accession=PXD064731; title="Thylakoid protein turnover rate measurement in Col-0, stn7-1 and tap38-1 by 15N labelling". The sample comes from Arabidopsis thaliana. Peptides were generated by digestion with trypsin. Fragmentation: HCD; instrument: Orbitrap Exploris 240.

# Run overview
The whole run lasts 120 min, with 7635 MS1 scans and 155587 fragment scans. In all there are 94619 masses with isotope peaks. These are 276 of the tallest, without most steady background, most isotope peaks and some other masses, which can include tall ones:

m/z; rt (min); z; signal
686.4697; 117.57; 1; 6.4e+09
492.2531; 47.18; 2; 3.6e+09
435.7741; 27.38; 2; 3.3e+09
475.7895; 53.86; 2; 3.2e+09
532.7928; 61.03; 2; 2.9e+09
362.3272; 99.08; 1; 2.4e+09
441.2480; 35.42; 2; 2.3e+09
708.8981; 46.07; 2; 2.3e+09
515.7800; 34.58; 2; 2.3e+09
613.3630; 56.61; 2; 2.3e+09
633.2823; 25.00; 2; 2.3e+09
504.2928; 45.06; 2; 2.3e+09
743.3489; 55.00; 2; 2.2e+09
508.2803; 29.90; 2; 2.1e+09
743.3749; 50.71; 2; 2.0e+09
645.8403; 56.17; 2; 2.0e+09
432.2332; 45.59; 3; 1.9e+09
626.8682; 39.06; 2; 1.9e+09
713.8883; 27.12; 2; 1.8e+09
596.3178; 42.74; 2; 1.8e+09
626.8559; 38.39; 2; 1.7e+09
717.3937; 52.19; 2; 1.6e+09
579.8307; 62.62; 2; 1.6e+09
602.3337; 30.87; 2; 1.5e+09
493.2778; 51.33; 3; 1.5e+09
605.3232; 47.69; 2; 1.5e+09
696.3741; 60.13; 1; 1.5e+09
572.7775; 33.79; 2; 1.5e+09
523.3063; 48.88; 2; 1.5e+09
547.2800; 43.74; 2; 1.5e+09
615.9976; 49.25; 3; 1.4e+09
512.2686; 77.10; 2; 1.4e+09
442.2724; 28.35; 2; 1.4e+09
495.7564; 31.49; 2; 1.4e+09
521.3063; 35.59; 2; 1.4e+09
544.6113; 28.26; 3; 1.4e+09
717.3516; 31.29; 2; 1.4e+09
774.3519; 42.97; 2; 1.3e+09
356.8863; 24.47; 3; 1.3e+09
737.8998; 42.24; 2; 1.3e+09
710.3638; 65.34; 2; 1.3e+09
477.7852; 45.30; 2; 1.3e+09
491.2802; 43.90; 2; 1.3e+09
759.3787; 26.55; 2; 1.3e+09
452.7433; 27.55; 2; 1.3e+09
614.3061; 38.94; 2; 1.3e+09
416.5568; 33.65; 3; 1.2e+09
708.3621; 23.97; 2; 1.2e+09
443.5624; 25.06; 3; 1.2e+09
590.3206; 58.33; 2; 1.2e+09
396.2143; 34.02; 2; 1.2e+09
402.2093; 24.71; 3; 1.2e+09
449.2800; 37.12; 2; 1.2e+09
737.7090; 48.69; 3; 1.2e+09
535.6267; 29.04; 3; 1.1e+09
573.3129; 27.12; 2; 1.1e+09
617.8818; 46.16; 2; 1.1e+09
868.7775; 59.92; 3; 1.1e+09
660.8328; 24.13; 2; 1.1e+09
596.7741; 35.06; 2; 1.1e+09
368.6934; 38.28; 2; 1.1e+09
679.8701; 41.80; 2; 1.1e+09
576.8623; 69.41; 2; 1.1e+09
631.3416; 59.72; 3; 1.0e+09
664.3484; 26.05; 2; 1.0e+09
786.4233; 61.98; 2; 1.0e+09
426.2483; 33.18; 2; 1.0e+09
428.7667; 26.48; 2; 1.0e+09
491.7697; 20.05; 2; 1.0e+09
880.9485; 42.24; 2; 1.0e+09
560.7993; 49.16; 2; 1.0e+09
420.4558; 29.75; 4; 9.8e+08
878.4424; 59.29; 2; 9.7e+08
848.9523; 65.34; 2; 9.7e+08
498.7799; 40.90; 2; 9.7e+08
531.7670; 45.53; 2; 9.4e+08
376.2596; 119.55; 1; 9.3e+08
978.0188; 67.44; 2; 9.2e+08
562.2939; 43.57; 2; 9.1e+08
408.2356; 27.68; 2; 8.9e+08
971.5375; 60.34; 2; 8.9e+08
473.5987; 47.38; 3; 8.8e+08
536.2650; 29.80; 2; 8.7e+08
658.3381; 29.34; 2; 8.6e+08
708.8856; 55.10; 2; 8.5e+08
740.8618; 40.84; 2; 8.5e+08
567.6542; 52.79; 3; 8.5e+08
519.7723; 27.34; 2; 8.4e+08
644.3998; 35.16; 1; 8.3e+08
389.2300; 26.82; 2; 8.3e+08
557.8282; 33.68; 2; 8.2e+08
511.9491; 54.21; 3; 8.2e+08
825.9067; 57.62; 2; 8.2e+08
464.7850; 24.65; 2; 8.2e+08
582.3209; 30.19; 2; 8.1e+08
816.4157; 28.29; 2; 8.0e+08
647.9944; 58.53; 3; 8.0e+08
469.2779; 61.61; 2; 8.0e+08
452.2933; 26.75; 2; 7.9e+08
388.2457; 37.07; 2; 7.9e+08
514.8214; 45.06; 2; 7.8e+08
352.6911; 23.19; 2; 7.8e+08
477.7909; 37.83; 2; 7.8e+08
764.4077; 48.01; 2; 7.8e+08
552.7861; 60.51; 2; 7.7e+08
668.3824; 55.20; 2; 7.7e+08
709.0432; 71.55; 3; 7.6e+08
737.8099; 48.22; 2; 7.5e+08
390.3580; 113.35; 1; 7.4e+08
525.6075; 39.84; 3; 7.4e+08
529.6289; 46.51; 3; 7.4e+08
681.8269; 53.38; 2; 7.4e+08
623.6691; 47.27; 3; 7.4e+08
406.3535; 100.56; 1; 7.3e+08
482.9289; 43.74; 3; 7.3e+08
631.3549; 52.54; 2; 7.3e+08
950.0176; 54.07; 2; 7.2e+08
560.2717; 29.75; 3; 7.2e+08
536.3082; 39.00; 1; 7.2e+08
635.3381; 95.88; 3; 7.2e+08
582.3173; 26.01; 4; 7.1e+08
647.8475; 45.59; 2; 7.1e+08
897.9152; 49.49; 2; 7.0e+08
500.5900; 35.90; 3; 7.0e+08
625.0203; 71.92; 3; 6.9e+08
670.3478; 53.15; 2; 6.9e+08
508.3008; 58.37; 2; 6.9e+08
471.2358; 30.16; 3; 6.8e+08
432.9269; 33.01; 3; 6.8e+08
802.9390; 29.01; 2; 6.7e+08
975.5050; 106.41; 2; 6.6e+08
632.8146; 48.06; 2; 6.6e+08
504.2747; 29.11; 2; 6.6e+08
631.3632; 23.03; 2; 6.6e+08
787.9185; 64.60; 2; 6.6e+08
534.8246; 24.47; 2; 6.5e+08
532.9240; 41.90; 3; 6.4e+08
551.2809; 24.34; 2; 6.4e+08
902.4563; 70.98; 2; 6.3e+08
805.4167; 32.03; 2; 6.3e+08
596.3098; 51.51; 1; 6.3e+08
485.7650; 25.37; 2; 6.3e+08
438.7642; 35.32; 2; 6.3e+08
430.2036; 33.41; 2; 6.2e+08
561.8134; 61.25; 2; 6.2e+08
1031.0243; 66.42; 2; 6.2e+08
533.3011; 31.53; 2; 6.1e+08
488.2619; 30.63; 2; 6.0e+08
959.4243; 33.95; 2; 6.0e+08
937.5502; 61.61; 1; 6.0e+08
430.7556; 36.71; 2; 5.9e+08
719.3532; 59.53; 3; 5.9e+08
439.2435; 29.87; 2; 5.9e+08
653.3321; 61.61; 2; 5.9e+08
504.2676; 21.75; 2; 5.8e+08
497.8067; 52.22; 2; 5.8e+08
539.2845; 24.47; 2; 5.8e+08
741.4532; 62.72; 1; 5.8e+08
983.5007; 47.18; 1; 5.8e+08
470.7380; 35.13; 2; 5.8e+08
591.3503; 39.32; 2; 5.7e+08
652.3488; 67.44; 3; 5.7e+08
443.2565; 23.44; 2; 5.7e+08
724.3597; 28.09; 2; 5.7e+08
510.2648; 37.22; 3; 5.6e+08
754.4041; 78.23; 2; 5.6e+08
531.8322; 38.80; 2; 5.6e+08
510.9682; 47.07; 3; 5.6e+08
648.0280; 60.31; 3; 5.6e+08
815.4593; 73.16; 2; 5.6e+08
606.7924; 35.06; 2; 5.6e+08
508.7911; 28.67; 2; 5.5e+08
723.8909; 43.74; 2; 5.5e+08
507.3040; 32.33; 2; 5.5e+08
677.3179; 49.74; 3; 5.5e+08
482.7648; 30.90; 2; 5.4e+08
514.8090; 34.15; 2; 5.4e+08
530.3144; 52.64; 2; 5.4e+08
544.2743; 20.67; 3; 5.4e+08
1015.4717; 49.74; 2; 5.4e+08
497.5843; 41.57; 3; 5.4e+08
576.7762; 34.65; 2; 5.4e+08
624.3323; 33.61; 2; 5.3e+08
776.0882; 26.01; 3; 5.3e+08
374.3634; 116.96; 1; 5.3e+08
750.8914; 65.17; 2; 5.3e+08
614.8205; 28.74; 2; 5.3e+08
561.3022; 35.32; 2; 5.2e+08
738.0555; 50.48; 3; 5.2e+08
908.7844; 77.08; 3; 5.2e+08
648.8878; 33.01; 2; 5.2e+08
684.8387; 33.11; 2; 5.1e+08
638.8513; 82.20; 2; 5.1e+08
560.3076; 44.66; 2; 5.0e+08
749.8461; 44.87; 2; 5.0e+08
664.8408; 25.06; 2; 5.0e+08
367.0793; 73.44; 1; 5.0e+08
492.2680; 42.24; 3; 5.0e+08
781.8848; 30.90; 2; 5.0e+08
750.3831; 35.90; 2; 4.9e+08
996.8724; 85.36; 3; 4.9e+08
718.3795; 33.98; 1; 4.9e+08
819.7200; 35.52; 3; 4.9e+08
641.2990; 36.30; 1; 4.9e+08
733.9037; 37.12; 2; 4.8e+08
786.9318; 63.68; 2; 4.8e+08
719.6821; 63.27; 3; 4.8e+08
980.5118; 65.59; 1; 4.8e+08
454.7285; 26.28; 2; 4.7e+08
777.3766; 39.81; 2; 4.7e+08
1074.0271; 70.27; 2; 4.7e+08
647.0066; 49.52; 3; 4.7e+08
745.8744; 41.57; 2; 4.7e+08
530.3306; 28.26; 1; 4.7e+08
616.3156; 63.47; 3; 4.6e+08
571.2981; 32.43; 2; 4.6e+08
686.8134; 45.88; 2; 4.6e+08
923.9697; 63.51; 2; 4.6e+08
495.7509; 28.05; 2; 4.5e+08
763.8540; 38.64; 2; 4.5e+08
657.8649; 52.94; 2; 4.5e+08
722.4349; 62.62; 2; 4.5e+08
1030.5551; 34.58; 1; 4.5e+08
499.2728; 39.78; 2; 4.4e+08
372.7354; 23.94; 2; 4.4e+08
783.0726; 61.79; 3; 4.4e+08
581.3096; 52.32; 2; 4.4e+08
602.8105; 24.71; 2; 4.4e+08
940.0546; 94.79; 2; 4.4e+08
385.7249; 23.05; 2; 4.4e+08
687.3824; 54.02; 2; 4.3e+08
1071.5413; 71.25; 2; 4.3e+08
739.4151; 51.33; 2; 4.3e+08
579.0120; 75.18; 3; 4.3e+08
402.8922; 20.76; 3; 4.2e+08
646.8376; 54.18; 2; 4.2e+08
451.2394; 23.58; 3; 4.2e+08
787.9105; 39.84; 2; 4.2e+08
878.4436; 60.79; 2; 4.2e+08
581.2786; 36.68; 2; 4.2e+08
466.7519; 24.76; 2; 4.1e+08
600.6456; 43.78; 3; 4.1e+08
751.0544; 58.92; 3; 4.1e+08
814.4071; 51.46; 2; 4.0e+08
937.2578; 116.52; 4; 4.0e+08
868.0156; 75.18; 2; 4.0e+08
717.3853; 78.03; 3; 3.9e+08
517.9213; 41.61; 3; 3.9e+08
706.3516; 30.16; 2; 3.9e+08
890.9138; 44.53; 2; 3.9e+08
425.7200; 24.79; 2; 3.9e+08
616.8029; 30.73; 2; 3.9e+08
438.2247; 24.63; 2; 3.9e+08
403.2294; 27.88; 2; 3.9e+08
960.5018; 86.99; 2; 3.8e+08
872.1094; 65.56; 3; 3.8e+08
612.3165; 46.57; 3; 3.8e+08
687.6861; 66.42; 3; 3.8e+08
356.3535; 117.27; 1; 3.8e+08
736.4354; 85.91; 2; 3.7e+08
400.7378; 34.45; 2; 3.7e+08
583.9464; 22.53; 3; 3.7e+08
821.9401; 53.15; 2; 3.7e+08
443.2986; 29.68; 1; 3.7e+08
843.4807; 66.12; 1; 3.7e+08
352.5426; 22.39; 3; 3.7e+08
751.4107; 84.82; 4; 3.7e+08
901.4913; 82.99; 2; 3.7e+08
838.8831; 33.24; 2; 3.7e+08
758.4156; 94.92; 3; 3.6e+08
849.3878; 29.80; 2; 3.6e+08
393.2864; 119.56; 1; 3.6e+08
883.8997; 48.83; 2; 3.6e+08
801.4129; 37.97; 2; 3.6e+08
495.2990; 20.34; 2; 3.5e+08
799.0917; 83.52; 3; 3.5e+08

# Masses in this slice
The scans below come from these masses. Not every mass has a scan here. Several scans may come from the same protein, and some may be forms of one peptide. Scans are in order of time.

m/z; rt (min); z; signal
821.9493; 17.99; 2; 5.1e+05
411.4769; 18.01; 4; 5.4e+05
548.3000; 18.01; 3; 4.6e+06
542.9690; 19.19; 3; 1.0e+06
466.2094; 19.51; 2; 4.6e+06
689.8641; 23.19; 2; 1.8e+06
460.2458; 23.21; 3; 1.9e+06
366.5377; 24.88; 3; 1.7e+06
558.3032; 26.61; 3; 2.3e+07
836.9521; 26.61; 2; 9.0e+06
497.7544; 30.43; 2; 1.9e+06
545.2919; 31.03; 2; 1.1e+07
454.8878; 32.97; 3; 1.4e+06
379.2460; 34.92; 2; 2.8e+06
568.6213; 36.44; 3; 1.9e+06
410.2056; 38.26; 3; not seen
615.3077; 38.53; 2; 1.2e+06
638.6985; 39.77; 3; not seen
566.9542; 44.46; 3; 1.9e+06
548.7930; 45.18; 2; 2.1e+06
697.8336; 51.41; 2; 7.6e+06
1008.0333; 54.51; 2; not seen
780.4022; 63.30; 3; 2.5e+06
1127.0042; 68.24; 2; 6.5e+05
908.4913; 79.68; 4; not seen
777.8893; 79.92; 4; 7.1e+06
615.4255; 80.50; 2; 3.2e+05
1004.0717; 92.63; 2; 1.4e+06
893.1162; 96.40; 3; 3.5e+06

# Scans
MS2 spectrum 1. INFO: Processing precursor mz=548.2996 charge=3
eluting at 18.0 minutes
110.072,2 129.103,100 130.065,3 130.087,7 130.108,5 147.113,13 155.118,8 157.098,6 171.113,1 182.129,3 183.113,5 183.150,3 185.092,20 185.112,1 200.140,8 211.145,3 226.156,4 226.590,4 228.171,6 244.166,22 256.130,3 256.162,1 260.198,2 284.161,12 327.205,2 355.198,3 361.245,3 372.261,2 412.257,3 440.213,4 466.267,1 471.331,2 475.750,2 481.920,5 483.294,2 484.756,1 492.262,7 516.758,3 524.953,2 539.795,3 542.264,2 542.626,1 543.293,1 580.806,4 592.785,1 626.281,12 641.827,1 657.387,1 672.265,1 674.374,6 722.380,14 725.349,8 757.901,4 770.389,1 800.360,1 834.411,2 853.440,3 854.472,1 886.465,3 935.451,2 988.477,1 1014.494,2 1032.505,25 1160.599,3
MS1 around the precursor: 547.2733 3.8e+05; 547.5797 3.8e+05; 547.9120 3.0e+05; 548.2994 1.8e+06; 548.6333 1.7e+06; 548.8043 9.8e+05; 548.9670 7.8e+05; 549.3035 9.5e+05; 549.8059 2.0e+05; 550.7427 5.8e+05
Fragment assignments:
- 147.113: y1+ +K
- 260.198: y2+ +L
- 361.245: y3+ +T
- 674.374: y6+ +PTD
- 834.411: y7+ +C(+57.02)
- 935.451: y8+ +T
- 1032.505: y9+ +P
- 516.758: y9++
- 1160.599: y10+ +K
- 580.806: y10++
- 722.380: y13++ +P(+15.99)AV
- 481.920: y13+++
- 757.901: y14++ +A
- 200.140: b2+ +KA
- 157.098: b3++ +P(+15.99)
- 483.294: b5+ +AV
- 641.827: b12++
- 129.103: y1-H2O+
- 130.087: y1-NH3+
- 1014.494: y9-H2O+
- 182.129: b2-H2O+
- 183.113: b2-NH3+
- 466.267: b5-NH3+
- 542.626: precursor-NH3+++
- 256.130: AP(+15.99)A internal
- 284.161: P(+15.99)AV internal
- 327.205: KPT internal
- 355.198: AP(+15.99)AV internal
- 412.257: P(+15.99)AVK internal
- 672.265: PTC(+57.02)PTD internal
- 130.108: y1-H2O+ isotope
Peptide candidates: {"KAP(+15.99)AVKPTC(+57.02)PTDTLK": "85%", "something unlisted": "15%"}
Source protein: At2g45180 (At2g45180, Q42044)

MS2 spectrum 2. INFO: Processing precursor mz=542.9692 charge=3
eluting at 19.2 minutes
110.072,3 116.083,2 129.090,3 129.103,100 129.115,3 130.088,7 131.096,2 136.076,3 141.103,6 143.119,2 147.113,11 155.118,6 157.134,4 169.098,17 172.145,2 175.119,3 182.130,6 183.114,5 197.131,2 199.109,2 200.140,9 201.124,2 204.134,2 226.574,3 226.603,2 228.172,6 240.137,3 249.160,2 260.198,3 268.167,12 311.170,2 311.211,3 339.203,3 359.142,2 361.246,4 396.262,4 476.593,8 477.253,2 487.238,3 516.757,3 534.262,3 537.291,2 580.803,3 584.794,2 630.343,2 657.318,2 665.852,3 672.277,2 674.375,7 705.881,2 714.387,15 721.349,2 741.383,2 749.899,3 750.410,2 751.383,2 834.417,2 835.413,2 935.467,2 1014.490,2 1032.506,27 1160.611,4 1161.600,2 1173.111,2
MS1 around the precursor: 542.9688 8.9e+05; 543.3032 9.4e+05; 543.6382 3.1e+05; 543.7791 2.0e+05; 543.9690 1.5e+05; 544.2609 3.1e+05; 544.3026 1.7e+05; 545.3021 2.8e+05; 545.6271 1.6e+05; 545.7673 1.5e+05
Compared with scan 1, this peptide measures about 15.99 Da lighter. Recurring here: that scan's y3+, y6+, y7+, y8+, y9+, y9++, y10+ and y10++. Moved by the same mass, divided by the ion's charge: scan 1's y13++ to 714.387, y13+++ to 476.593, y14++ to 749.899.
Fragment assignments:
- 147.113: y1+ +K
- 260.198: y2+ +L
- 361.246: y3+ +T
- 674.375: y6+ +PTD
- 834.417: y7+ +C(+57.02)
- 935.467: y8+ +T
- 1032.506: y9+ +P
- 516.757: y9++
- 1160.611: y10+ +K
- 580.803: y10++
- 630.343: y11++ +V
- 665.852: y12++ +A
- 714.387: y13++ +P
- 476.593: y13+++
- 749.899: y14++ +A
- 200.140: b2+ +KA
- 129.103: y1-H2O+
- 130.088: y1-NH3+
- 1014.490: y9-H2O+
- 705.881: y13-NH3++
- 741.383: y14-NH3++
- 182.130: b2-H2O+
- 183.114: b2-NH3+
- 172.145: a2+
- 537.291: precursor-NH3+++
- 240.137: APA internal
- 268.167: PAV internal
- 339.203: APAV internal
- 359.142: PTC(+57.02) internal
- 396.262: PAVK internal
- 487.238: KPTC(+57.02) internal
- 835.413: y7+ isotope
Peptide candidates: {"KAPAVKPTC(+57.02)PTDTLK": "99%"}
Source protein: At2g45180 (At2g45180, Q42044)

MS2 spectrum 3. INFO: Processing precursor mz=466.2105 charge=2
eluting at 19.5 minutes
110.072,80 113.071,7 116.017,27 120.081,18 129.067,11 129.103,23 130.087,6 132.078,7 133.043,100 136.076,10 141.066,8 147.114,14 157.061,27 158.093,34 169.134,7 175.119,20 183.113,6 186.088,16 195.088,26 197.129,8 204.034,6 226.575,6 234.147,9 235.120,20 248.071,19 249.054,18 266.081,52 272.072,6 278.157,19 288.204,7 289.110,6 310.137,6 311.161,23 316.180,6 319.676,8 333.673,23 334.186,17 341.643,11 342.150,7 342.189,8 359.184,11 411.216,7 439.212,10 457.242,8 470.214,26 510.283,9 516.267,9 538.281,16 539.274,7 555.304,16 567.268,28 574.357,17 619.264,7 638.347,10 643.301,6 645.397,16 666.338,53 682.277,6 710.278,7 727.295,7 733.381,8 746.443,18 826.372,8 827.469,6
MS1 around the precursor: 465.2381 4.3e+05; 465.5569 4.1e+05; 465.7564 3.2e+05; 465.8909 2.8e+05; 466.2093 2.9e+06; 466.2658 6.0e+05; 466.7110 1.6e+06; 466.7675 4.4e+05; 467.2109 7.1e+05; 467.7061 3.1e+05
Fragment assignments:
- 266.081: y2+ +C(+57.02)S
- 197.129: b2+ +VP
- 334.186: b3+ +H
- 538.281: b5+ +GF
- 666.338: b6+ +Q
- 333.673: b6++
- 826.372: b7+ +C(+57.02)
- 248.071: y2-H2O+
- 316.180: b3-H2O+
- 169.134: a2+
- 510.283: a5+
- 638.347: a6+
- 439.212: PHGF internal
- 470.214: HGFQ internal
- 567.268: PHGFQ internal
- 110.072: H immonium
- 120.081: F immonium
- 133.043: C(cam) immonium
Peptide candidates: {"VPHGFQC(+57.02)S": "98%"}
Source protein: At2g45180 (At2g45180, Q42044)

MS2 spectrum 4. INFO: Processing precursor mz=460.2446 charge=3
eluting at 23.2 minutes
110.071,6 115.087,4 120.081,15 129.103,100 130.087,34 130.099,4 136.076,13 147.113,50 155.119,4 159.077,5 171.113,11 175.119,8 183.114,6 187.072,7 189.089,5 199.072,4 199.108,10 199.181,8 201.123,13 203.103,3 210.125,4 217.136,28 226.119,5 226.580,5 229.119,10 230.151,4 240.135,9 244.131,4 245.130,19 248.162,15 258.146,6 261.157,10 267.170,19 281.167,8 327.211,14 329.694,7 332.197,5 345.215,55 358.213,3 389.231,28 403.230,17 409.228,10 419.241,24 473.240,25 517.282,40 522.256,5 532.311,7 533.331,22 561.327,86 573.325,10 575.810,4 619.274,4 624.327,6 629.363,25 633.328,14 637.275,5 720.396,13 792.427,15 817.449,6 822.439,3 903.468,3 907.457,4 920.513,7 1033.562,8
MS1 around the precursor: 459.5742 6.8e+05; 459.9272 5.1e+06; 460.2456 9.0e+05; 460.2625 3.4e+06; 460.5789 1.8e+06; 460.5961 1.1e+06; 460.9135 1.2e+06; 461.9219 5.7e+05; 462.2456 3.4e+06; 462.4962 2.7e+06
Fragment assignments:
- 147.113: y1+ +K
- 261.157: y2+ +N
- 332.197: y3+ +A
- 532.311: y5+ +SL
- 629.363: y6+ +P
- 792.427: y7+ +Y
- 575.810: y10++ +TEK
- 633.328: y11++ +D
- 229.119: b2+ +ID
- 129.103: y1-H2O+
- 130.087: y1-NH3+
- 244.131: y2-NH3+
- 258.146: y5-NH3++
- 201.123: a2+
- 522.256: TEKY internal
- 136.076: Y immonium
Peptide candidates: {"IDTEKYPSLANK": "98%"}
Source protein: Thioredoxin Y2, chloroplastic (At1g43560, Q8L7S9) (or a close relative)
Apparently also in the isolation window: LGRPHPFIDPTK (3+), giving b2+ 171.113, y2+ 248.162, y3+ 345.215, b5+ 561.327, y5+ 573.325, y6+ 720.396, y7+ 817.449, b9+ 1033.562

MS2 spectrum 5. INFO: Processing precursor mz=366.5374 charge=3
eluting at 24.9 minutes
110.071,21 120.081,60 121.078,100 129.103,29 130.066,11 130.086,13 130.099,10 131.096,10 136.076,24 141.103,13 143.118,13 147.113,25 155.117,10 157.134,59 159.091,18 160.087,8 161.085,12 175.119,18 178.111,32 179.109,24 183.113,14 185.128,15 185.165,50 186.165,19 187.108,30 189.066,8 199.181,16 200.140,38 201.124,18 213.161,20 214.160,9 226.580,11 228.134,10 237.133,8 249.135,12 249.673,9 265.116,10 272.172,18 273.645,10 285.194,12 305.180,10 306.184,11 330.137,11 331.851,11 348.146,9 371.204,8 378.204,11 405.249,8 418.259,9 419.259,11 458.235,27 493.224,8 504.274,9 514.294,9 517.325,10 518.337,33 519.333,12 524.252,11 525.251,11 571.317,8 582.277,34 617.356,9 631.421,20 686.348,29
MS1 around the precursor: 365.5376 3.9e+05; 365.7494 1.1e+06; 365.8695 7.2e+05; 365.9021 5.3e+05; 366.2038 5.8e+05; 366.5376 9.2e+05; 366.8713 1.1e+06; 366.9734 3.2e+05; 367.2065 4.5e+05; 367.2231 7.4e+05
Fragment assignments:
- 147.113: y1+ +K
- 371.204: y3+ +SH
- 458.235: y4+ +S
- 571.317: y5+ +I
- 686.348: y6+ +D
- 228.134: b2+ +NL
- 129.103: y1-H2O+
- 130.086: y1-NH3+
- 200.140: a2+
- 110.071: H immonium
Peptide candidates: {"NLAIDISSHK": "99%"}
Source protein: Alpha-amylase 3, chloroplastic (AMY3, Q94A41)

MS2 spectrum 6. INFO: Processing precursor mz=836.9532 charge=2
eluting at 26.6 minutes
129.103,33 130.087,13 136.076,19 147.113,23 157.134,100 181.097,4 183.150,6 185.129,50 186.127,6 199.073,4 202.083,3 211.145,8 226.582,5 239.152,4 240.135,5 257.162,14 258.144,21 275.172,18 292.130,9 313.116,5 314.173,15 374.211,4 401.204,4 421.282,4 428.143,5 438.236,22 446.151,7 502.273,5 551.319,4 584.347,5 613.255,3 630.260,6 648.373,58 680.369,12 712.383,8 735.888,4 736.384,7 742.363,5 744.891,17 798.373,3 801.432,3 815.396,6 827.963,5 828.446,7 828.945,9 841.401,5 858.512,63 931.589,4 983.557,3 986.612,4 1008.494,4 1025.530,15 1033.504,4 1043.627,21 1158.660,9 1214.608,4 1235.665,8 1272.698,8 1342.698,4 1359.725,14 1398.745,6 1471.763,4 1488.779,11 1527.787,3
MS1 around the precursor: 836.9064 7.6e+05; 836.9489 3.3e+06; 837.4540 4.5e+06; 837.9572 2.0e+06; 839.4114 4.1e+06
Fragment assignments:
- 147.113: y1+ +K
- 275.172: y2+ +Q
- 438.236: y3+ +Y
- 551.319: y4+ +L
- 648.373: y5+ +P
- 858.512: y7+ +PL
- 986.612: y8+ +K
- 1043.627: y9+ +G
- 1158.660: y10+ +D
- 1272.698: y11+ +N
- 1359.725: y12+ +S
- 680.369: y12++
- 1488.779: y13+ +E
- 744.891: y13++
- 801.432: y14++ +I
- 185.129: b2+ +AI
- 314.173: b3+ +E
- 401.204: b4+ +S
- 815.396: b8+
- 1025.530: b10+ +PL
- 1235.665: b12+ +PL
- 129.103: y1-H2O+
- 130.087: y1-NH3+
- 257.162: y2-H2O+
- 258.144: y2-NH3+
- 1342.698: y12-NH3+
- 735.888: y13-H2O++
- 736.384: y13-NH3++
- 798.373: b8-NH3+
- 1008.494: b10-NH3+
- 157.134: a2+
- 828.446: precursor-NH3++
- 183.150: PL-CO internal
- 202.083: SN internal
- 211.145: PL internal
- 292.130: YQ internal
- 374.211: PLY internal
- 421.282: PLPL internal
- 446.151: ESND internal
- 584.347: PLPLY internal
- 136.076: Y immonium
- 828.945: precursor-NH3++ isotope
Peptide candidates: {"AIESNDGKPLPLYQK": "99%"}
Source protein: Mitochondrial dicarboxylate/tricarboxylate transporter DTC (DTC, Q9C5M0)

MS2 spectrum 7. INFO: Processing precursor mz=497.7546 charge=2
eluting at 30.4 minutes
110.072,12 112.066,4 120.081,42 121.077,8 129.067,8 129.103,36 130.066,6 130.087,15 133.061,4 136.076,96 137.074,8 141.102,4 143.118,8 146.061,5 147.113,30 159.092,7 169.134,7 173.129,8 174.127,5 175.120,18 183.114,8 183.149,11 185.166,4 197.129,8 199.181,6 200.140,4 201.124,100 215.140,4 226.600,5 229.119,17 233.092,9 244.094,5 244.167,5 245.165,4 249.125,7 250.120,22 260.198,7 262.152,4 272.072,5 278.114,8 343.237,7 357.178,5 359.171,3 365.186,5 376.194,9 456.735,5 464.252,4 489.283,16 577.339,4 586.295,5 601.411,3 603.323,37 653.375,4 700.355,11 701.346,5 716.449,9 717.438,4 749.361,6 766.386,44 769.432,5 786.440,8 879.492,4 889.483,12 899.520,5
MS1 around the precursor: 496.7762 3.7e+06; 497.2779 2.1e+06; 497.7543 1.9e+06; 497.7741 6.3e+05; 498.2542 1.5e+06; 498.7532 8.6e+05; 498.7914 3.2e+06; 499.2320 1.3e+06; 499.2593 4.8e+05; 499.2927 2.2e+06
Fragment assignments:
- 175.120: y1+ +R
- 262.152: y2+ +S
- 376.194: y3+ +N
- 489.283: y4+ +L
- 603.323: y5+ +N
- 766.386: y6+ +Y
- 229.119: b2+ +DL
- 359.171: y3-NH3+
- 586.295: y5-NH3+
- 749.361: y6-NH3+
- 201.124: a2+
- 250.120: YN-CO internal
- 278.114: YN internal
- 136.076: Y immonium
Peptide candidates: {"DLYNLNSR": "99%"}
Source protein: Alpha-amylase 3, chloroplastic (AMY3, Q94A41)

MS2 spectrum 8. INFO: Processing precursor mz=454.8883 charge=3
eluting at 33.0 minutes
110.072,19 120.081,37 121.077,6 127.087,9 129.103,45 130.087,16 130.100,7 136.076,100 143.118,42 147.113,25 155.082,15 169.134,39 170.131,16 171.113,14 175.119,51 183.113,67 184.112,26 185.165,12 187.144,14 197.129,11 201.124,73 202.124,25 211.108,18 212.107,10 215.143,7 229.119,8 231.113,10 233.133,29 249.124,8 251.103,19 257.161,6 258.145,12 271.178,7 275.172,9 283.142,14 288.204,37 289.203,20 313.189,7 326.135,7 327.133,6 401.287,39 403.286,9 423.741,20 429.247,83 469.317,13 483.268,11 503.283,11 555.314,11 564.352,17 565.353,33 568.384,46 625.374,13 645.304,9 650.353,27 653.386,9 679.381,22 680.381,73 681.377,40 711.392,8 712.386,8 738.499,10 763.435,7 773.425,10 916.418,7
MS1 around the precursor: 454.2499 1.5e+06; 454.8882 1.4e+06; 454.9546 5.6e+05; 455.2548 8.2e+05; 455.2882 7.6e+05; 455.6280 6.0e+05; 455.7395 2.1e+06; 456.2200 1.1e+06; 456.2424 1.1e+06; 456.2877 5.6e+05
Fragment assignments:
- 175.119: y1+ +R
- 645.304: y5+
- 916.418: y8+ +DGV
- 171.113: b2+ +AV
- 143.118: a2+
- 110.072: H immonium
- 120.081: F immonium
Peptide candidates: {"AVEFDGVEFHGR": "90%"}
Source protein: Pentatricopeptide repeat-containing protein At5g04810, chloroplastic (PPR4, Q0WMY5)

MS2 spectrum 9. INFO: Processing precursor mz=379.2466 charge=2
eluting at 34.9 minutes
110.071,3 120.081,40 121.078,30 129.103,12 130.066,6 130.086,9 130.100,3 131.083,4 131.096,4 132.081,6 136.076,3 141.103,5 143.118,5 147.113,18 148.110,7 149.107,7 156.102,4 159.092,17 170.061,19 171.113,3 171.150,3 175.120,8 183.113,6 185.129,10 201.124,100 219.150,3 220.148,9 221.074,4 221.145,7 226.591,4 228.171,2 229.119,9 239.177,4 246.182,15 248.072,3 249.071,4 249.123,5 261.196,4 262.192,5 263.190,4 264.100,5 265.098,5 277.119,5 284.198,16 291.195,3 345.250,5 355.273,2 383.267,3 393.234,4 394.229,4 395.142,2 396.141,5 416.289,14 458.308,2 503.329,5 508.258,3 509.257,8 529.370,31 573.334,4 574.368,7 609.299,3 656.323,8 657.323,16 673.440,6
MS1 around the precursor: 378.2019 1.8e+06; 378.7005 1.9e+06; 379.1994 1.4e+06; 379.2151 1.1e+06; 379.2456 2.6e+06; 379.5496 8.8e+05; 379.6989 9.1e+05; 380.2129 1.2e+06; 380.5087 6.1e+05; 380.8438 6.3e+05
Fragment assignments:
- 147.113: y1+ +K
- 246.182: y2+ +V
- 345.250: y3+ +V
- 416.289: y4+ +A
- 529.370: y5+ +I
- 229.119: b2+ +DI
- 129.103: y1-H2O+
- 130.086: y1-NH3+
- 228.171: y2-H2O+
- 201.124: a2+
- 284.198: IAV internal
- 383.267: IAVV internal
Peptide candidates: {"DIIAVVK": "95%"}
Source protein: Thioredoxin Y2, chloroplastic (At1g43560, Q8L7S9) (or a close relative)

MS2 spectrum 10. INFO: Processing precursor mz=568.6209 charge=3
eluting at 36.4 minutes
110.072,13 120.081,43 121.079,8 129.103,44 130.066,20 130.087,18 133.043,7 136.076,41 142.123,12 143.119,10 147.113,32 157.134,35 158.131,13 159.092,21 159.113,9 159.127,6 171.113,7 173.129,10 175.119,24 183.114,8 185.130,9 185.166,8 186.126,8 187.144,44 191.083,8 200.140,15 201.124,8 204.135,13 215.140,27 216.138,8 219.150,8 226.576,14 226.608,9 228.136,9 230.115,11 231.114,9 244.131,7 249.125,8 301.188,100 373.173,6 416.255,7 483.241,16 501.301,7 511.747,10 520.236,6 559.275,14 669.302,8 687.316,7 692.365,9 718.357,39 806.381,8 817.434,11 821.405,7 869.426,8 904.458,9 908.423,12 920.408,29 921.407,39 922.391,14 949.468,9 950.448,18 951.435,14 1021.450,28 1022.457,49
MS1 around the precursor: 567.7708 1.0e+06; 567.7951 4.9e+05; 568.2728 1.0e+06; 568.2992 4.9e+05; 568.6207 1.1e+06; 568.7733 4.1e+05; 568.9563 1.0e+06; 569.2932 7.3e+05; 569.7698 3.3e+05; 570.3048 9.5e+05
Fragment assignments:
- 147.113: y1+ +K
- 204.135: y2+ +G
- 301.188: y3+ +P
- 501.301: y5+ +SI
- 718.357: y7+ +GC(+57.02)
- 817.434: y8+ +V
- 904.458: y9+ +S
- 687.316: b5+
- 129.103: y1-H2O+
- 130.087: y1-NH3+
- 669.302: b5-H2O+
- 869.426: b7-H2O+
- 244.131: SVG internal
- 133.043: C(cam) immonium
- 159.092: W immonium
Peptide candidates: {"EKNWELSVGC(+57.02)SIPGK": "99%"}
Source protein: Alpha-amylase 3, chloroplastic (AMY3, Q94A41)

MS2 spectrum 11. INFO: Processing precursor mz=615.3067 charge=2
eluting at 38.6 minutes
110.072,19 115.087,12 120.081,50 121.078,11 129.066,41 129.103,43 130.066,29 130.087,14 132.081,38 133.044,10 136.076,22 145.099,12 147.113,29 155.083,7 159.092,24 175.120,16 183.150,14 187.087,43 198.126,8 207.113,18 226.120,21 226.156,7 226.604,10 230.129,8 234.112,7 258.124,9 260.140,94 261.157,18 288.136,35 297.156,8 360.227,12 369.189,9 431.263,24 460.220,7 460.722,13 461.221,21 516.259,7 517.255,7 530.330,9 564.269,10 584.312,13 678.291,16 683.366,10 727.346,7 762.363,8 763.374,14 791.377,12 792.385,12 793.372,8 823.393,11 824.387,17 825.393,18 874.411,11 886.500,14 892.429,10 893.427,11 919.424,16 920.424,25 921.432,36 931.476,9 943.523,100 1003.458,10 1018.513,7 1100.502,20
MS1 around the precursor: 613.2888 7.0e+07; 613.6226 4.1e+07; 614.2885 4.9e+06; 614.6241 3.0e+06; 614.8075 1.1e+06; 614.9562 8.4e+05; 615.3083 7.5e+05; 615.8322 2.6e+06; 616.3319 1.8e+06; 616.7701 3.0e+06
Fragment assignments:
- 175.120: y1+ +R
- 727.346: y5+
- 874.411: y6+ +F
- 1003.458: y7+ +E
- 1100.502: y8+ +P
- 226.156: b2+ +KP
- 120.081: F immonium
Peptide candidates: {"KPEFEEFFR picked at isotope +1": "85%", "something unlisted": "15%"}
Source protein: Pentatricopeptide repeat-containing protein At5g04810, chloroplastic (PPR4, Q0WMY5)

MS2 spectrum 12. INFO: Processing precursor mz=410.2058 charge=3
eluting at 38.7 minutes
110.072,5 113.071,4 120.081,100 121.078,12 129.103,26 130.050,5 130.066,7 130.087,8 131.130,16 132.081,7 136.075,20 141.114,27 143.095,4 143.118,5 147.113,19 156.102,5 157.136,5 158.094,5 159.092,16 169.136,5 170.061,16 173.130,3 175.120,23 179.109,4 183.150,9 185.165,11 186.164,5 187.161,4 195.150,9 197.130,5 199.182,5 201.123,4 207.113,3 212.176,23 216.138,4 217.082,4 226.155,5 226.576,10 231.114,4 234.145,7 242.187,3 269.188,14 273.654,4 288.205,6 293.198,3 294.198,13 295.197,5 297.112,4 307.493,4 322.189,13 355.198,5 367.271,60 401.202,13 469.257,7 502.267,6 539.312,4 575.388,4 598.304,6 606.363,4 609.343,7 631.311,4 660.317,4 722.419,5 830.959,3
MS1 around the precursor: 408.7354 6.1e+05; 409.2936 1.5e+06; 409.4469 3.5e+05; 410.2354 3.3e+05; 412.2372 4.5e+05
Fragment assignments:
- 175.120: y1+ +R
- 322.189: y2+ +F
- 469.257: y3+ +F
- 598.304: y4+ +E
- 226.155: b2+ +KP
- 355.198: b3+ +E
- 502.267: b4+ +F
- 631.311: b5+ +E
- 158.094: y1-NH3+
- 120.081: F immonium
Peptide candidates: {"KPEFEEFFR": "99%"}
Source protein: Pentatricopeptide repeat-containing protein At5g04810, chloroplastic (PPR4, Q0WMY5)

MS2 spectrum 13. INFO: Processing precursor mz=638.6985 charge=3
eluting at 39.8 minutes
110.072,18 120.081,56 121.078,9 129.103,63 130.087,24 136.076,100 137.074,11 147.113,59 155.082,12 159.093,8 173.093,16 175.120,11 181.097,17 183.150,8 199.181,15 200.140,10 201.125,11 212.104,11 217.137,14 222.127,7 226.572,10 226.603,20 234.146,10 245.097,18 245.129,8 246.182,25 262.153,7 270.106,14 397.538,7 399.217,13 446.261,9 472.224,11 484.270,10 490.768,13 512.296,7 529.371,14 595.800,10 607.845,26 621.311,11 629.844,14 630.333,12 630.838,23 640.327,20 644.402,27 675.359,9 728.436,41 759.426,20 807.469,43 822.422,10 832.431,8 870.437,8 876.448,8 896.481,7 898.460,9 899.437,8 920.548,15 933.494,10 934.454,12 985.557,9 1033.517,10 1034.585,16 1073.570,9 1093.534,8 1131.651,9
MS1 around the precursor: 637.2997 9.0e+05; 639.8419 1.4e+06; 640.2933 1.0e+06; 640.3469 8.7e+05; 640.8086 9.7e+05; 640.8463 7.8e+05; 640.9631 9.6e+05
Fragment assignments:
- 147.113: y1+ +K
- 728.436: y6+
- 759.426: b8+
- 1073.570: b11+ +LSN
- 129.103: y1-H2O+
- 130.087: y1-NH3+
- 222.127: b5-H2O++
- 120.081: F immonium
Peptide candidates: {"KGFGALGQLSNIPLKQDK": "60%", "something unlisted": "40%"}
Source protein: Alpha-amylase 3, chloroplastic (AMY3, Q94A41), if the peptide is right

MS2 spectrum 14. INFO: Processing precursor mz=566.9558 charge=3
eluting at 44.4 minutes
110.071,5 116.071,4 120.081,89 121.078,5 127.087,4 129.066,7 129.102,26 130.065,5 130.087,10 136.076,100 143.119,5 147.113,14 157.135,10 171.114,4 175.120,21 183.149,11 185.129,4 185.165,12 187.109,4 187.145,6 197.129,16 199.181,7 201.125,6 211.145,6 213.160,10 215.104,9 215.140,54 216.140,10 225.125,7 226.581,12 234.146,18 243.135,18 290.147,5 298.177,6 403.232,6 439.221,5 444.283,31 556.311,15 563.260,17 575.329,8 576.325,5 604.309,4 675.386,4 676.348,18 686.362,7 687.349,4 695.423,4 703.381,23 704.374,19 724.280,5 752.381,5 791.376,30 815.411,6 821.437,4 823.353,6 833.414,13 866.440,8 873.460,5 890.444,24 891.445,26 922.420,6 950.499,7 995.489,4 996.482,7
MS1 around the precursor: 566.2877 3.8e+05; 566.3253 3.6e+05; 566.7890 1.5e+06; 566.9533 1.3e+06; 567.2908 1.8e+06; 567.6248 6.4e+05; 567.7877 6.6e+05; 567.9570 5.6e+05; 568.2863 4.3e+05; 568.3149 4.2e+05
Fragment assignments:
- 147.113: y1+ +K
- 234.146: y2+ +S
- 444.283: y4+ +PI
- 575.329: y5+ +M
- 704.374: y6+ +E
- 833.414: y7+ +E
- 996.482: y8+ +Y
- 556.311: b5+
- 703.381: b6+ +F
- 866.440: b7+ +Y
- 995.489: b8+ +E
- 129.102: y1-H2O+
- 130.087: y1-NH3+
- 687.349: y6-NH3+
- 815.411: y7-H2O+
- 563.260: y9-H2O++
- 686.362: b6-NH3+
- 675.386: a6+
- 143.119: GL-CO internal
- 171.114: GL internal
- 183.149: PI-CO internal
- 201.125: IS internal
- 211.145: PI internal
- 298.177: PIS internal
- 120.081: F immonium
- 136.076: Y immonium
Peptide candidates: {"KGLQEFYEEMPISK": "99%"}
Source protein: Alpha-amylase 3, chloroplastic (AMY3, Q94A41)
Apparently also in the isolation window: EIVDLC(+57.02)LDR (2+), giving y1+ 175.120, b2+ 243.135, y2+ 290.147, y3+ 403.232, y5+ 676.348, y6+ 791.376, y7+ 890.444

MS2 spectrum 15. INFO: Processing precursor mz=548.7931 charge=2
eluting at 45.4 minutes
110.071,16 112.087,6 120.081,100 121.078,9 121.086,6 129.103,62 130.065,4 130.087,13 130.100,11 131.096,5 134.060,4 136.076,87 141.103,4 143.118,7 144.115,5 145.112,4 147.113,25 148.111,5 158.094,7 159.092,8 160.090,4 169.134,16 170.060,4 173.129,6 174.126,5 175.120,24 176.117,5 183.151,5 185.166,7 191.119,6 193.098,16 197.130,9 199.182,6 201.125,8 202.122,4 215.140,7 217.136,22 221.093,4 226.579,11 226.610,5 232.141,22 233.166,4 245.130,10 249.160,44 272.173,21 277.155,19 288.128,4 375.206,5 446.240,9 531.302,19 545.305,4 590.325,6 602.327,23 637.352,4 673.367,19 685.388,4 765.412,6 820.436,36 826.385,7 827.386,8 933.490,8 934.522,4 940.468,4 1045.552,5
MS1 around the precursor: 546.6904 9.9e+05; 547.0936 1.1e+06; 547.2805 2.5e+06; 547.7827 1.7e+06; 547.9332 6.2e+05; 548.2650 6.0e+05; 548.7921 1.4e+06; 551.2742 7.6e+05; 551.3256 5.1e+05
Fragment assignments:
- 175.120: y1+ +R
- 232.141: y2+ +G
- 446.240: y4+ +VD
- 545.305: y5+ +V
- 602.327: y6+ +G
- 673.367: y7+ +A
- 820.436: y8+ +F
- 277.155: b2+ +YL
- 158.094: y1-NH3+
- 249.160: a2+
- 375.206: FAGV internal
- 112.087: R-NH3 immonium
- 120.081: F immonium
- 136.076: Y immonium
- 121.086: F immonium isotope
Peptide candidates: {"YLFAGVVDGR": "99%"}
Source protein: 5-methyltetrahydropteroyltriglutamate--homocysteine methyltransferase 1 (MS1, O50008) (or a close relative)

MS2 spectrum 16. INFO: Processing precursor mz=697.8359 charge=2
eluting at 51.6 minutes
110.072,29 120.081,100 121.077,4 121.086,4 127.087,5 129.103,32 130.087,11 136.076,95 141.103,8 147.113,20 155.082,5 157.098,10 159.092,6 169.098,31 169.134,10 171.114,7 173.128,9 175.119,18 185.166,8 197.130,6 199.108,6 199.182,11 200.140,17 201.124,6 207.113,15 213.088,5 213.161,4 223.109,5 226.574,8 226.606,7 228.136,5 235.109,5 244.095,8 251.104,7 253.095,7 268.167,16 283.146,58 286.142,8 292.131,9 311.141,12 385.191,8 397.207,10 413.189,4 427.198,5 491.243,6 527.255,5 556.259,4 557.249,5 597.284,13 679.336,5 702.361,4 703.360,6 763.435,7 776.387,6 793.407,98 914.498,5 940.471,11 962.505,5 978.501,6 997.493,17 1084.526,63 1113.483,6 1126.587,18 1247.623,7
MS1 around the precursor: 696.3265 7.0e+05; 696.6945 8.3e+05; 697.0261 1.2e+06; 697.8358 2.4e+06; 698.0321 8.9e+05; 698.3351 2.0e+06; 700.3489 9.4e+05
Fragment assignments:
- 175.119: y1+ +R
- 597.284: y4+ +YC(+57.02)V
- 793.407: y6+ +PV
- 397.207: y6++
- 940.471: y7+ +F
- 997.493: y8+ +G
- 1084.526: y9+ +S
- 311.141: b2+ +FY
- 776.387: y6-NH3+
- 283.146: a2+
- 169.134: PV-CO internal
- 197.130: PV internal
- 223.109: YS-CO internal
- 251.104: YS internal
- 292.131: SGF internal
- 120.081: F immonium
- 136.076: Y immonium
- 121.086: F immonium isotope
Peptide candidates: {"FYSGFPVYC(+57.02)VR": "99%"}
Source protein: Mitochondrial dicarboxylate/tricarboxylate transporter DTC (DTC, Q9C5M0)

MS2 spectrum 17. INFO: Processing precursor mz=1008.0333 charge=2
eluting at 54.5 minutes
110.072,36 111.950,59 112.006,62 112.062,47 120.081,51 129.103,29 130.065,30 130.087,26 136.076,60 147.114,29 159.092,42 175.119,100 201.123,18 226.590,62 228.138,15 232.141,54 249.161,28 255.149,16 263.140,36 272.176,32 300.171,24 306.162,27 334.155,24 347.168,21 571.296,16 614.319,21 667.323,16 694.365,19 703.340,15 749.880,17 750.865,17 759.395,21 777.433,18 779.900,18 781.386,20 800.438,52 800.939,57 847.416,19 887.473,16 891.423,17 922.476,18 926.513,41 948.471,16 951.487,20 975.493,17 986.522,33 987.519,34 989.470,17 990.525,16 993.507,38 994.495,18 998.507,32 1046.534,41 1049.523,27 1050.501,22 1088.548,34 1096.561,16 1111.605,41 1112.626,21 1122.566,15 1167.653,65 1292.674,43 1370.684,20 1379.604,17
Fragment assignments:
- 175.119: y1+ +R
- 926.513: y8+
- 1167.653: y11+ +GAL
- 800.438: y14++ +RFE
- 300.171: b2+ +LW
- 571.296: b4+ +DR
- 847.416: b6+ +FE
- 1088.548: b9+ +GAL
- 1370.684: b12+ +PAN
- 749.880: b13++ +Q
- 272.176: a2+
- 998.507: precursor-H2O++
- 120.081: F immonium
- 159.092: W immonium
- 800.939: y14++ isotope
Peptide candidates: {"LWDRFEGALPANQLVER picked at isotope +1": "99%"}
Source protein: Thioredoxin Y2, chloroplastic (At1g43560, Q8L7S9)

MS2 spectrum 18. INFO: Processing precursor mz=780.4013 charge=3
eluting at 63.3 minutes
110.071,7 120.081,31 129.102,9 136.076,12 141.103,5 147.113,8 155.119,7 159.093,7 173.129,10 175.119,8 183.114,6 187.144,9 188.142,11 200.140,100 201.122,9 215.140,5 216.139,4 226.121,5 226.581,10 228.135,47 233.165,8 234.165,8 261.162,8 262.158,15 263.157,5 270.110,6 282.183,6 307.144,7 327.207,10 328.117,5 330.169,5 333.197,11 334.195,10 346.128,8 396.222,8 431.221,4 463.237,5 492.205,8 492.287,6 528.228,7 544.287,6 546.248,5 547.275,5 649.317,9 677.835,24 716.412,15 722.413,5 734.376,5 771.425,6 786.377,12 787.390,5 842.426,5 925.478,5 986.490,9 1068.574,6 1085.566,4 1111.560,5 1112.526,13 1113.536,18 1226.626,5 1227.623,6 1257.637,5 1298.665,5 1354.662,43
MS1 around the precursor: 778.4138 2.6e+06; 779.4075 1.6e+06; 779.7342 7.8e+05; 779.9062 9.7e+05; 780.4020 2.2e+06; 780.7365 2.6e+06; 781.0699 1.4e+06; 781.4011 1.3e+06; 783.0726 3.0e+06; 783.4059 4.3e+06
Fragment assignments:
- 147.113: y1+ +K
- 307.144: y2+ +C(+57.02)
- 463.237: y4+ +GV
- 649.317: y5+ +W
- 786.377: y6+ +H
- 986.490: y8+ +TV
- 1085.566: y9+ +V
- 1354.662: y12+ +PGD
- 677.835: y12++
- 734.376: y13++ +L
- 228.135: b2+ +NI
- 327.207: b3+ +V
- 129.102: y1-H2O+
- 396.222: b4-H2O+
- 200.140: a2+
- 173.129: SI-CO internal
- 183.114: SI-H2O internal
- 201.122: SI internal
- 270.110: PGD internal
- 328.117: ETD-H2O internal
- 330.169: SIE internal
- 346.128: ETD internal
- 110.071: H immonium
- 159.093: W immonium
Peptide candidates: {"NIVSIETDLPGDVTVHWGVC(+57.02)K": "99%"}
Source protein: Alpha-amylase 3, chloroplastic (AMY3, Q94A41)

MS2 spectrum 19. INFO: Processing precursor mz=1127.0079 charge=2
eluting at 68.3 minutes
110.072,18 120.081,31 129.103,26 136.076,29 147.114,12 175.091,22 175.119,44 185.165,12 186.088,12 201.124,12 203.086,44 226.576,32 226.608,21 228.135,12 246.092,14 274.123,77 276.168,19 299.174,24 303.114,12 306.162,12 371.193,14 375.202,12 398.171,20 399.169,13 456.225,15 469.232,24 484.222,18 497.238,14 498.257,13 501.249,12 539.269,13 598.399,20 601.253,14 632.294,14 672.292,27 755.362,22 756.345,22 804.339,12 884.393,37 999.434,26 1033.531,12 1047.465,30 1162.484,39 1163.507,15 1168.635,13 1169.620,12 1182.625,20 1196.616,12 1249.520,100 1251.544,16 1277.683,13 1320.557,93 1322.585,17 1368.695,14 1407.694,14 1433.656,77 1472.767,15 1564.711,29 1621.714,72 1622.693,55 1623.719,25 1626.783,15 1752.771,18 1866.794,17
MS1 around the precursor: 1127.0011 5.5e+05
Fragment assignments:
- 175.119: y1+ +R
- 306.162: y2+ +M
- 469.232: y3+ +Y
- 756.345: y6+ +SAE
- 884.393: y7+ +Q
- 999.434: y8+ +D
- 1162.484: y9+ +Y
- 1249.520: y10+ +S
- 1320.557: y11+ +A
- 1433.656: y12+ +L
- 1564.711: y13+ +M
- 1621.714: y14+ +G
- 1752.771: y15+ +M
- 1866.794: y16+ +N
- 203.086: b2+ +AM
- 274.123: b3+ +A
- 501.249: b5+ +LN
- 632.294: b6+ +M
- 484.222: b5-NH3+
- 672.292: b7-NH3+
- 175.091: a2+
- 228.135: LN internal
- 246.092: NM internal
- 299.174: ALN internal
- 303.114: NMG internal
- 136.076: Y immonium
Peptide candidates: {"AMALNMGMLASYDQSAEYMR": "99%"}
Source protein: Mitochondrial dicarboxylate/tricarboxylate transporter DTC (DTC, Q9C5M0)

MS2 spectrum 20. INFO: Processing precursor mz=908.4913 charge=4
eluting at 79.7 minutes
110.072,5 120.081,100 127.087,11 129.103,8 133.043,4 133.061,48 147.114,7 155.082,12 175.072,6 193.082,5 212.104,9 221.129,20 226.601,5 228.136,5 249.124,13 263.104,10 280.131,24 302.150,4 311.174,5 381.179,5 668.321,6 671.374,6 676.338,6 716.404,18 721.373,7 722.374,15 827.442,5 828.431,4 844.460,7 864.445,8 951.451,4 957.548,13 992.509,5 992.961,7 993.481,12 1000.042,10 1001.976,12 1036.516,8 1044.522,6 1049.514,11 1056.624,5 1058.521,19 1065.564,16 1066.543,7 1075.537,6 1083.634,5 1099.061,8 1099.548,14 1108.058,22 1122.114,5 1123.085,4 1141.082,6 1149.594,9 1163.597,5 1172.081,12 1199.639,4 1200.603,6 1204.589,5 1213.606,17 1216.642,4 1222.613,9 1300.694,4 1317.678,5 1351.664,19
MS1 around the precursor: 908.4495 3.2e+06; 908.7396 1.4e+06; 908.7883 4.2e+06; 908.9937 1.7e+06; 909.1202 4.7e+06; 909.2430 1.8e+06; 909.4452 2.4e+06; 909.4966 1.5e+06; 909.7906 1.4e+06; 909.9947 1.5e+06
Fragment assignments:
- 147.114: y1+ +K
- 716.404: y6+
- 844.460: y7+ +Q
- 957.548: y8+ +I
- 1056.624: y9+ +V
- 1216.642: y10+ +C(+57.02)
- 1317.678: y11+ +T
- 1083.634: b10+
- 1000.042: b20++
- 1065.564: b21++ +M
- 1122.114: b22++ +L
- 129.103: y1-H2O+
- 827.442: y7-NH3+
- 1199.639: y10-NH3+
- 1300.694: y11-NH3+
- 120.081: F immonium
- 133.043: C(cam) immonium
Peptide candidates: {"KAPISVWTTVKPFVN(+0.98)GGASGMLATC(+57.02)VIQPIDMIK": "75%", "something unlisted": "25%"}
Source protein: Mitochondrial dicarboxylate/tricarboxylate transporter DTC (DTC, Q9C5M0), if the peptide is right

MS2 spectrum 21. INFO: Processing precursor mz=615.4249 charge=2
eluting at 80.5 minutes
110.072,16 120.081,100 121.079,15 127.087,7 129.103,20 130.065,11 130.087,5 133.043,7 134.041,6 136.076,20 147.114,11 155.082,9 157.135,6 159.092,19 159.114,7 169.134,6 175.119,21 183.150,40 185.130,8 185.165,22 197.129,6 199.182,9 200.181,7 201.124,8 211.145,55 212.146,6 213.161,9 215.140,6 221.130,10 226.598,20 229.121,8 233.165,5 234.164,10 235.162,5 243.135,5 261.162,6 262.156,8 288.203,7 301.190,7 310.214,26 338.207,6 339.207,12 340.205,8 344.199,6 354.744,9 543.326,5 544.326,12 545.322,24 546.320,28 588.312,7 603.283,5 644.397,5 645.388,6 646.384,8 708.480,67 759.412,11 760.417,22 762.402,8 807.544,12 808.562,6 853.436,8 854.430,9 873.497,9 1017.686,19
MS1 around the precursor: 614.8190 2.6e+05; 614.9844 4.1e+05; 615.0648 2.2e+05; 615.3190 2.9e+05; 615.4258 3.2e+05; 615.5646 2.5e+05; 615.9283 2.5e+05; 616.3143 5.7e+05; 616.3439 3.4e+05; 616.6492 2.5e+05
Fragment assignments:
- 175.119: y1+ +R
- 708.480: y6+
- 354.744: y6++
- 807.544: y7+ +V
- 1017.686: y9+ +PL
- 213.161: b2+ +VL
- 310.214: b3+ +P
- 185.165: a2+
Peptide candidates: {"VLPLVPLLIPR": "98%"}
Source protein: Cytochrome P450 71B11 (CYP71B11, P58049)

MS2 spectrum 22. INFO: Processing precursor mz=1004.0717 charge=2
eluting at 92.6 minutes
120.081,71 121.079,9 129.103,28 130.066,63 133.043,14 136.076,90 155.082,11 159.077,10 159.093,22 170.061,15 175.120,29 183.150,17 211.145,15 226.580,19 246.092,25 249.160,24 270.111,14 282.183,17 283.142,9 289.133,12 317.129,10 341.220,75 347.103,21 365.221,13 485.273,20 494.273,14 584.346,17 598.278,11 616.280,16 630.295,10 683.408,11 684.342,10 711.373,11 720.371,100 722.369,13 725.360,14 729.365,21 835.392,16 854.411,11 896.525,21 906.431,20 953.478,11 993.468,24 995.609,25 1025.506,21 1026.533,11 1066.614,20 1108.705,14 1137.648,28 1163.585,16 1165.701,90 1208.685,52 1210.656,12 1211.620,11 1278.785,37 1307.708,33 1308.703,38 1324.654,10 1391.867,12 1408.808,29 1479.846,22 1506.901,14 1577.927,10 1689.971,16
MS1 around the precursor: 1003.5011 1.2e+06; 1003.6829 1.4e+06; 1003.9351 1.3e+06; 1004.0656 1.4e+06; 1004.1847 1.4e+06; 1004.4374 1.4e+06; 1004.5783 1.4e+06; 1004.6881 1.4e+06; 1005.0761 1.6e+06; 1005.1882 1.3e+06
Fragment assignments:
- 341.220: y3+ +PPK
- 485.273: y5+ +GS
- 584.346: y6+ +V
- 683.408: y7+ +V
- 896.525: y9+ +NV
- 1165.701: y12+ +GLV
- 1278.785: y13+ +L
- 1391.867: y14+ +L
- 1506.901: y15+ +D
- 1577.927: y16+ +A
- 616.280: b6+
- 729.365: b7+ +L
- 129.103: y1-H2O+
- 1307.708: b13-NH3+
- 317.129: GVC(+57.02) internal
- 347.103: C(+57.02)AD internal
- 133.043: C(cam) immonium
- 1308.703: b13-NH3+ isotope
Peptide candidates: {"LGVC(+57.02)ADLLGLVNVVVGSPPK": "99%"}
Source protein: At2g45180 (At2g45180, Q42044)

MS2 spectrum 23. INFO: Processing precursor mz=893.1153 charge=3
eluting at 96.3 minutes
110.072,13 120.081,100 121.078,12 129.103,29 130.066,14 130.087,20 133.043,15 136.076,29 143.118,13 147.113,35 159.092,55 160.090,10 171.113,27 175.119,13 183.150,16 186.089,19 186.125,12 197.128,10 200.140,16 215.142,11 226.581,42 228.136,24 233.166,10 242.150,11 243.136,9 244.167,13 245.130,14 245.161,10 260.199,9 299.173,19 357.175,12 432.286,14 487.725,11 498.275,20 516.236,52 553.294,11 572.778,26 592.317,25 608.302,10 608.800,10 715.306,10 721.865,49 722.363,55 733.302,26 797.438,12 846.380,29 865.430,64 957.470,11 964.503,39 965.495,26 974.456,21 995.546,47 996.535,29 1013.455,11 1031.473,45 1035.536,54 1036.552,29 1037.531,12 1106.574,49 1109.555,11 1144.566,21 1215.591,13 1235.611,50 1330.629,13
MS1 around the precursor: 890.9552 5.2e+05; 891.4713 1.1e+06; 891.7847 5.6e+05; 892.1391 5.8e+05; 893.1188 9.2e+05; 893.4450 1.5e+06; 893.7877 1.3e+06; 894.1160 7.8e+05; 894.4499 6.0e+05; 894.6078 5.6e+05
Fragment assignments:
- 147.113: y1+ +K
- 260.199: y2+ +L
- 432.286: y4+ +TA
- 592.317: y5+ +C(+57.02)
- 865.430: y7+ +C(+57.02)L
- 964.503: y8+ +V
- 1035.536: y9+ +A
- 1106.574: y10+ +A
- 1235.611: y11+ +E
- 733.302: b6+
- 846.380: b7+ +L
- 974.456: b8+ +Q
- 1031.473: b9+ +G
- 1144.566: b10+ +L
- 1215.591: b11+ +A
- 129.103: y1-H2O+
- 130.087: y1-NH3+
- 1013.455: b9-H2O+
- 171.113: a2+
- 242.150: GLA internal
- 299.173: LQG internal
- 133.043: C(cam) immonium
Peptide candidates: {"TPC(+57.02)C(+57.02)TLLQGLANLEAAVC(+57.02)LC(+57.02)TALK": "98%"}
Source protein: At2g45180 (At2g45180, Q42044)

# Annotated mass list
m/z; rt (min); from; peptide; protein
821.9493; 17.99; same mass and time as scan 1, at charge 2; KAP(+15.99)AVKPTC(+57.02)PTDTLK; At2g45180 (Q42044)
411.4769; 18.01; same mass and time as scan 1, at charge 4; KAP(+15.99)AVKPTC(+57.02)PTDTLK; At2g45180 (Q42044)
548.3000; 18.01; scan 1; KAP(+15.99)AVKPTC(+57.02)PTDTLK; At2g45180 (Q42044)
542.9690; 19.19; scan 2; KAPAVKPTC(+57.02)PTDTLK; At2g45180 (Q42044)
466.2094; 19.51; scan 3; VPHGFQC(+57.02)S; At2g45180 (Q42044)
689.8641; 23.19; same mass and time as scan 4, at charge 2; IDTEKYPSLANK; At1g43560 (or a close relative)
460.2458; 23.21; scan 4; IDTEKYPSLANK; At1g43560 (or a close relative)
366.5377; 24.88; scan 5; NLAIDISSHK; AMY3
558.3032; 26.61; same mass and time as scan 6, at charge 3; AIESNDGKPLPLYQK; DTC
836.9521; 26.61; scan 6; AIESNDGKPLPLYQK; DTC
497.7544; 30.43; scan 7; DLYNLNSR; AMY3
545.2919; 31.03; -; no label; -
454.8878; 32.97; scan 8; AVEFDGVEFHGR; PPR4
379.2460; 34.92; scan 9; DIIAVVK; At1g43560 (or a close relative)
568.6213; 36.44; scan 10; EKNWELSVGC(+57.02)SIPGK; AMY3
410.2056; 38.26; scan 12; KPEFEEFFR; PPR4
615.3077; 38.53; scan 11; KPEFEEFFR picked at isotope +1; PPR4
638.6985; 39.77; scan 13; KGFGALGQLSNIPLKQDK (uncertain); AMY3, if the peptide is right
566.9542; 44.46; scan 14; KGLQEFYEEMPISK; AMY3
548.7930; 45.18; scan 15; YLFAGVVDGR; MS1 (or a close relative)
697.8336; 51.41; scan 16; FYSGFPVYC(+57.02)VR; DTC
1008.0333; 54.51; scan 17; LWDRFEGALPANQLVER picked at isotope +1; At1g43560
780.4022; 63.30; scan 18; NIVSIETDLPGDVTVHWGVC(+57.02)K; AMY3
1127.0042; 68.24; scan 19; AMALNMGMLASYDQSAEYMR; DTC
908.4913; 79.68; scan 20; KAPISVWTTVKPFVN(+0.98)GGASGMLATC(+57.02)VIQPIDMIK (uncertain); DTC, if the peptide is right
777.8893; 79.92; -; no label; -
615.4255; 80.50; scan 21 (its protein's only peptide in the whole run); VLPLVPLLIPR; CYP71B11 (rests on one peptide)
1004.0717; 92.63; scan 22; LGVC(+57.02)ADLLGLVNVVVGSPPK; At2g45180 (Q42044)
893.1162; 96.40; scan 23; TPC(+57.02)C(+57.02)TLLQGLANLEAAVC(+57.02)LC(+57.02)TALK; At2g45180 (Q42044)

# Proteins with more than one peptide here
- Scans 1, 2, 3, 22 and 23: 4 peptides of At2g45180 (At2g45180, Q42044). These scans cover residues 44-102 and 127-134 of its 134 residues.
- Scans 4, 9 and 17: 3 peptides of Thioredoxin Y2, chloroplastic (At1g43560, Q8L7S9). These scans cover residues 107-125 and 142-158 of its 167 residues. 2 of the peptides could also come from a close relative.
- Scans 5, 7, 10, 14 and 18: 5 peptides of Alpha-amylase 3, chloroplastic (AMY3, Q94A41). These scans cover residues 109-123, 257-270, 291-311, 426-435 and 549-556 of its 887 residues. Scan 13 may belong here too.
- Scans 6, 16 and 19: 3 peptides of Mitochondrial dicarboxylate/tricarboxylate transporter DTC (DTC, Q9C5M0). These scans cover residues 94-108, 177-196 and 264-274 of its 298 residues. Scan 20 may belong here too.
- Scans 8, 11 and 12: 2 peptides of Pentatricopeptide repeat-containing protein At5g04810, chloroplastic (PPR4, Q0WMY5). These scans cover residues 178-186 and 223-234 of its 952 residues.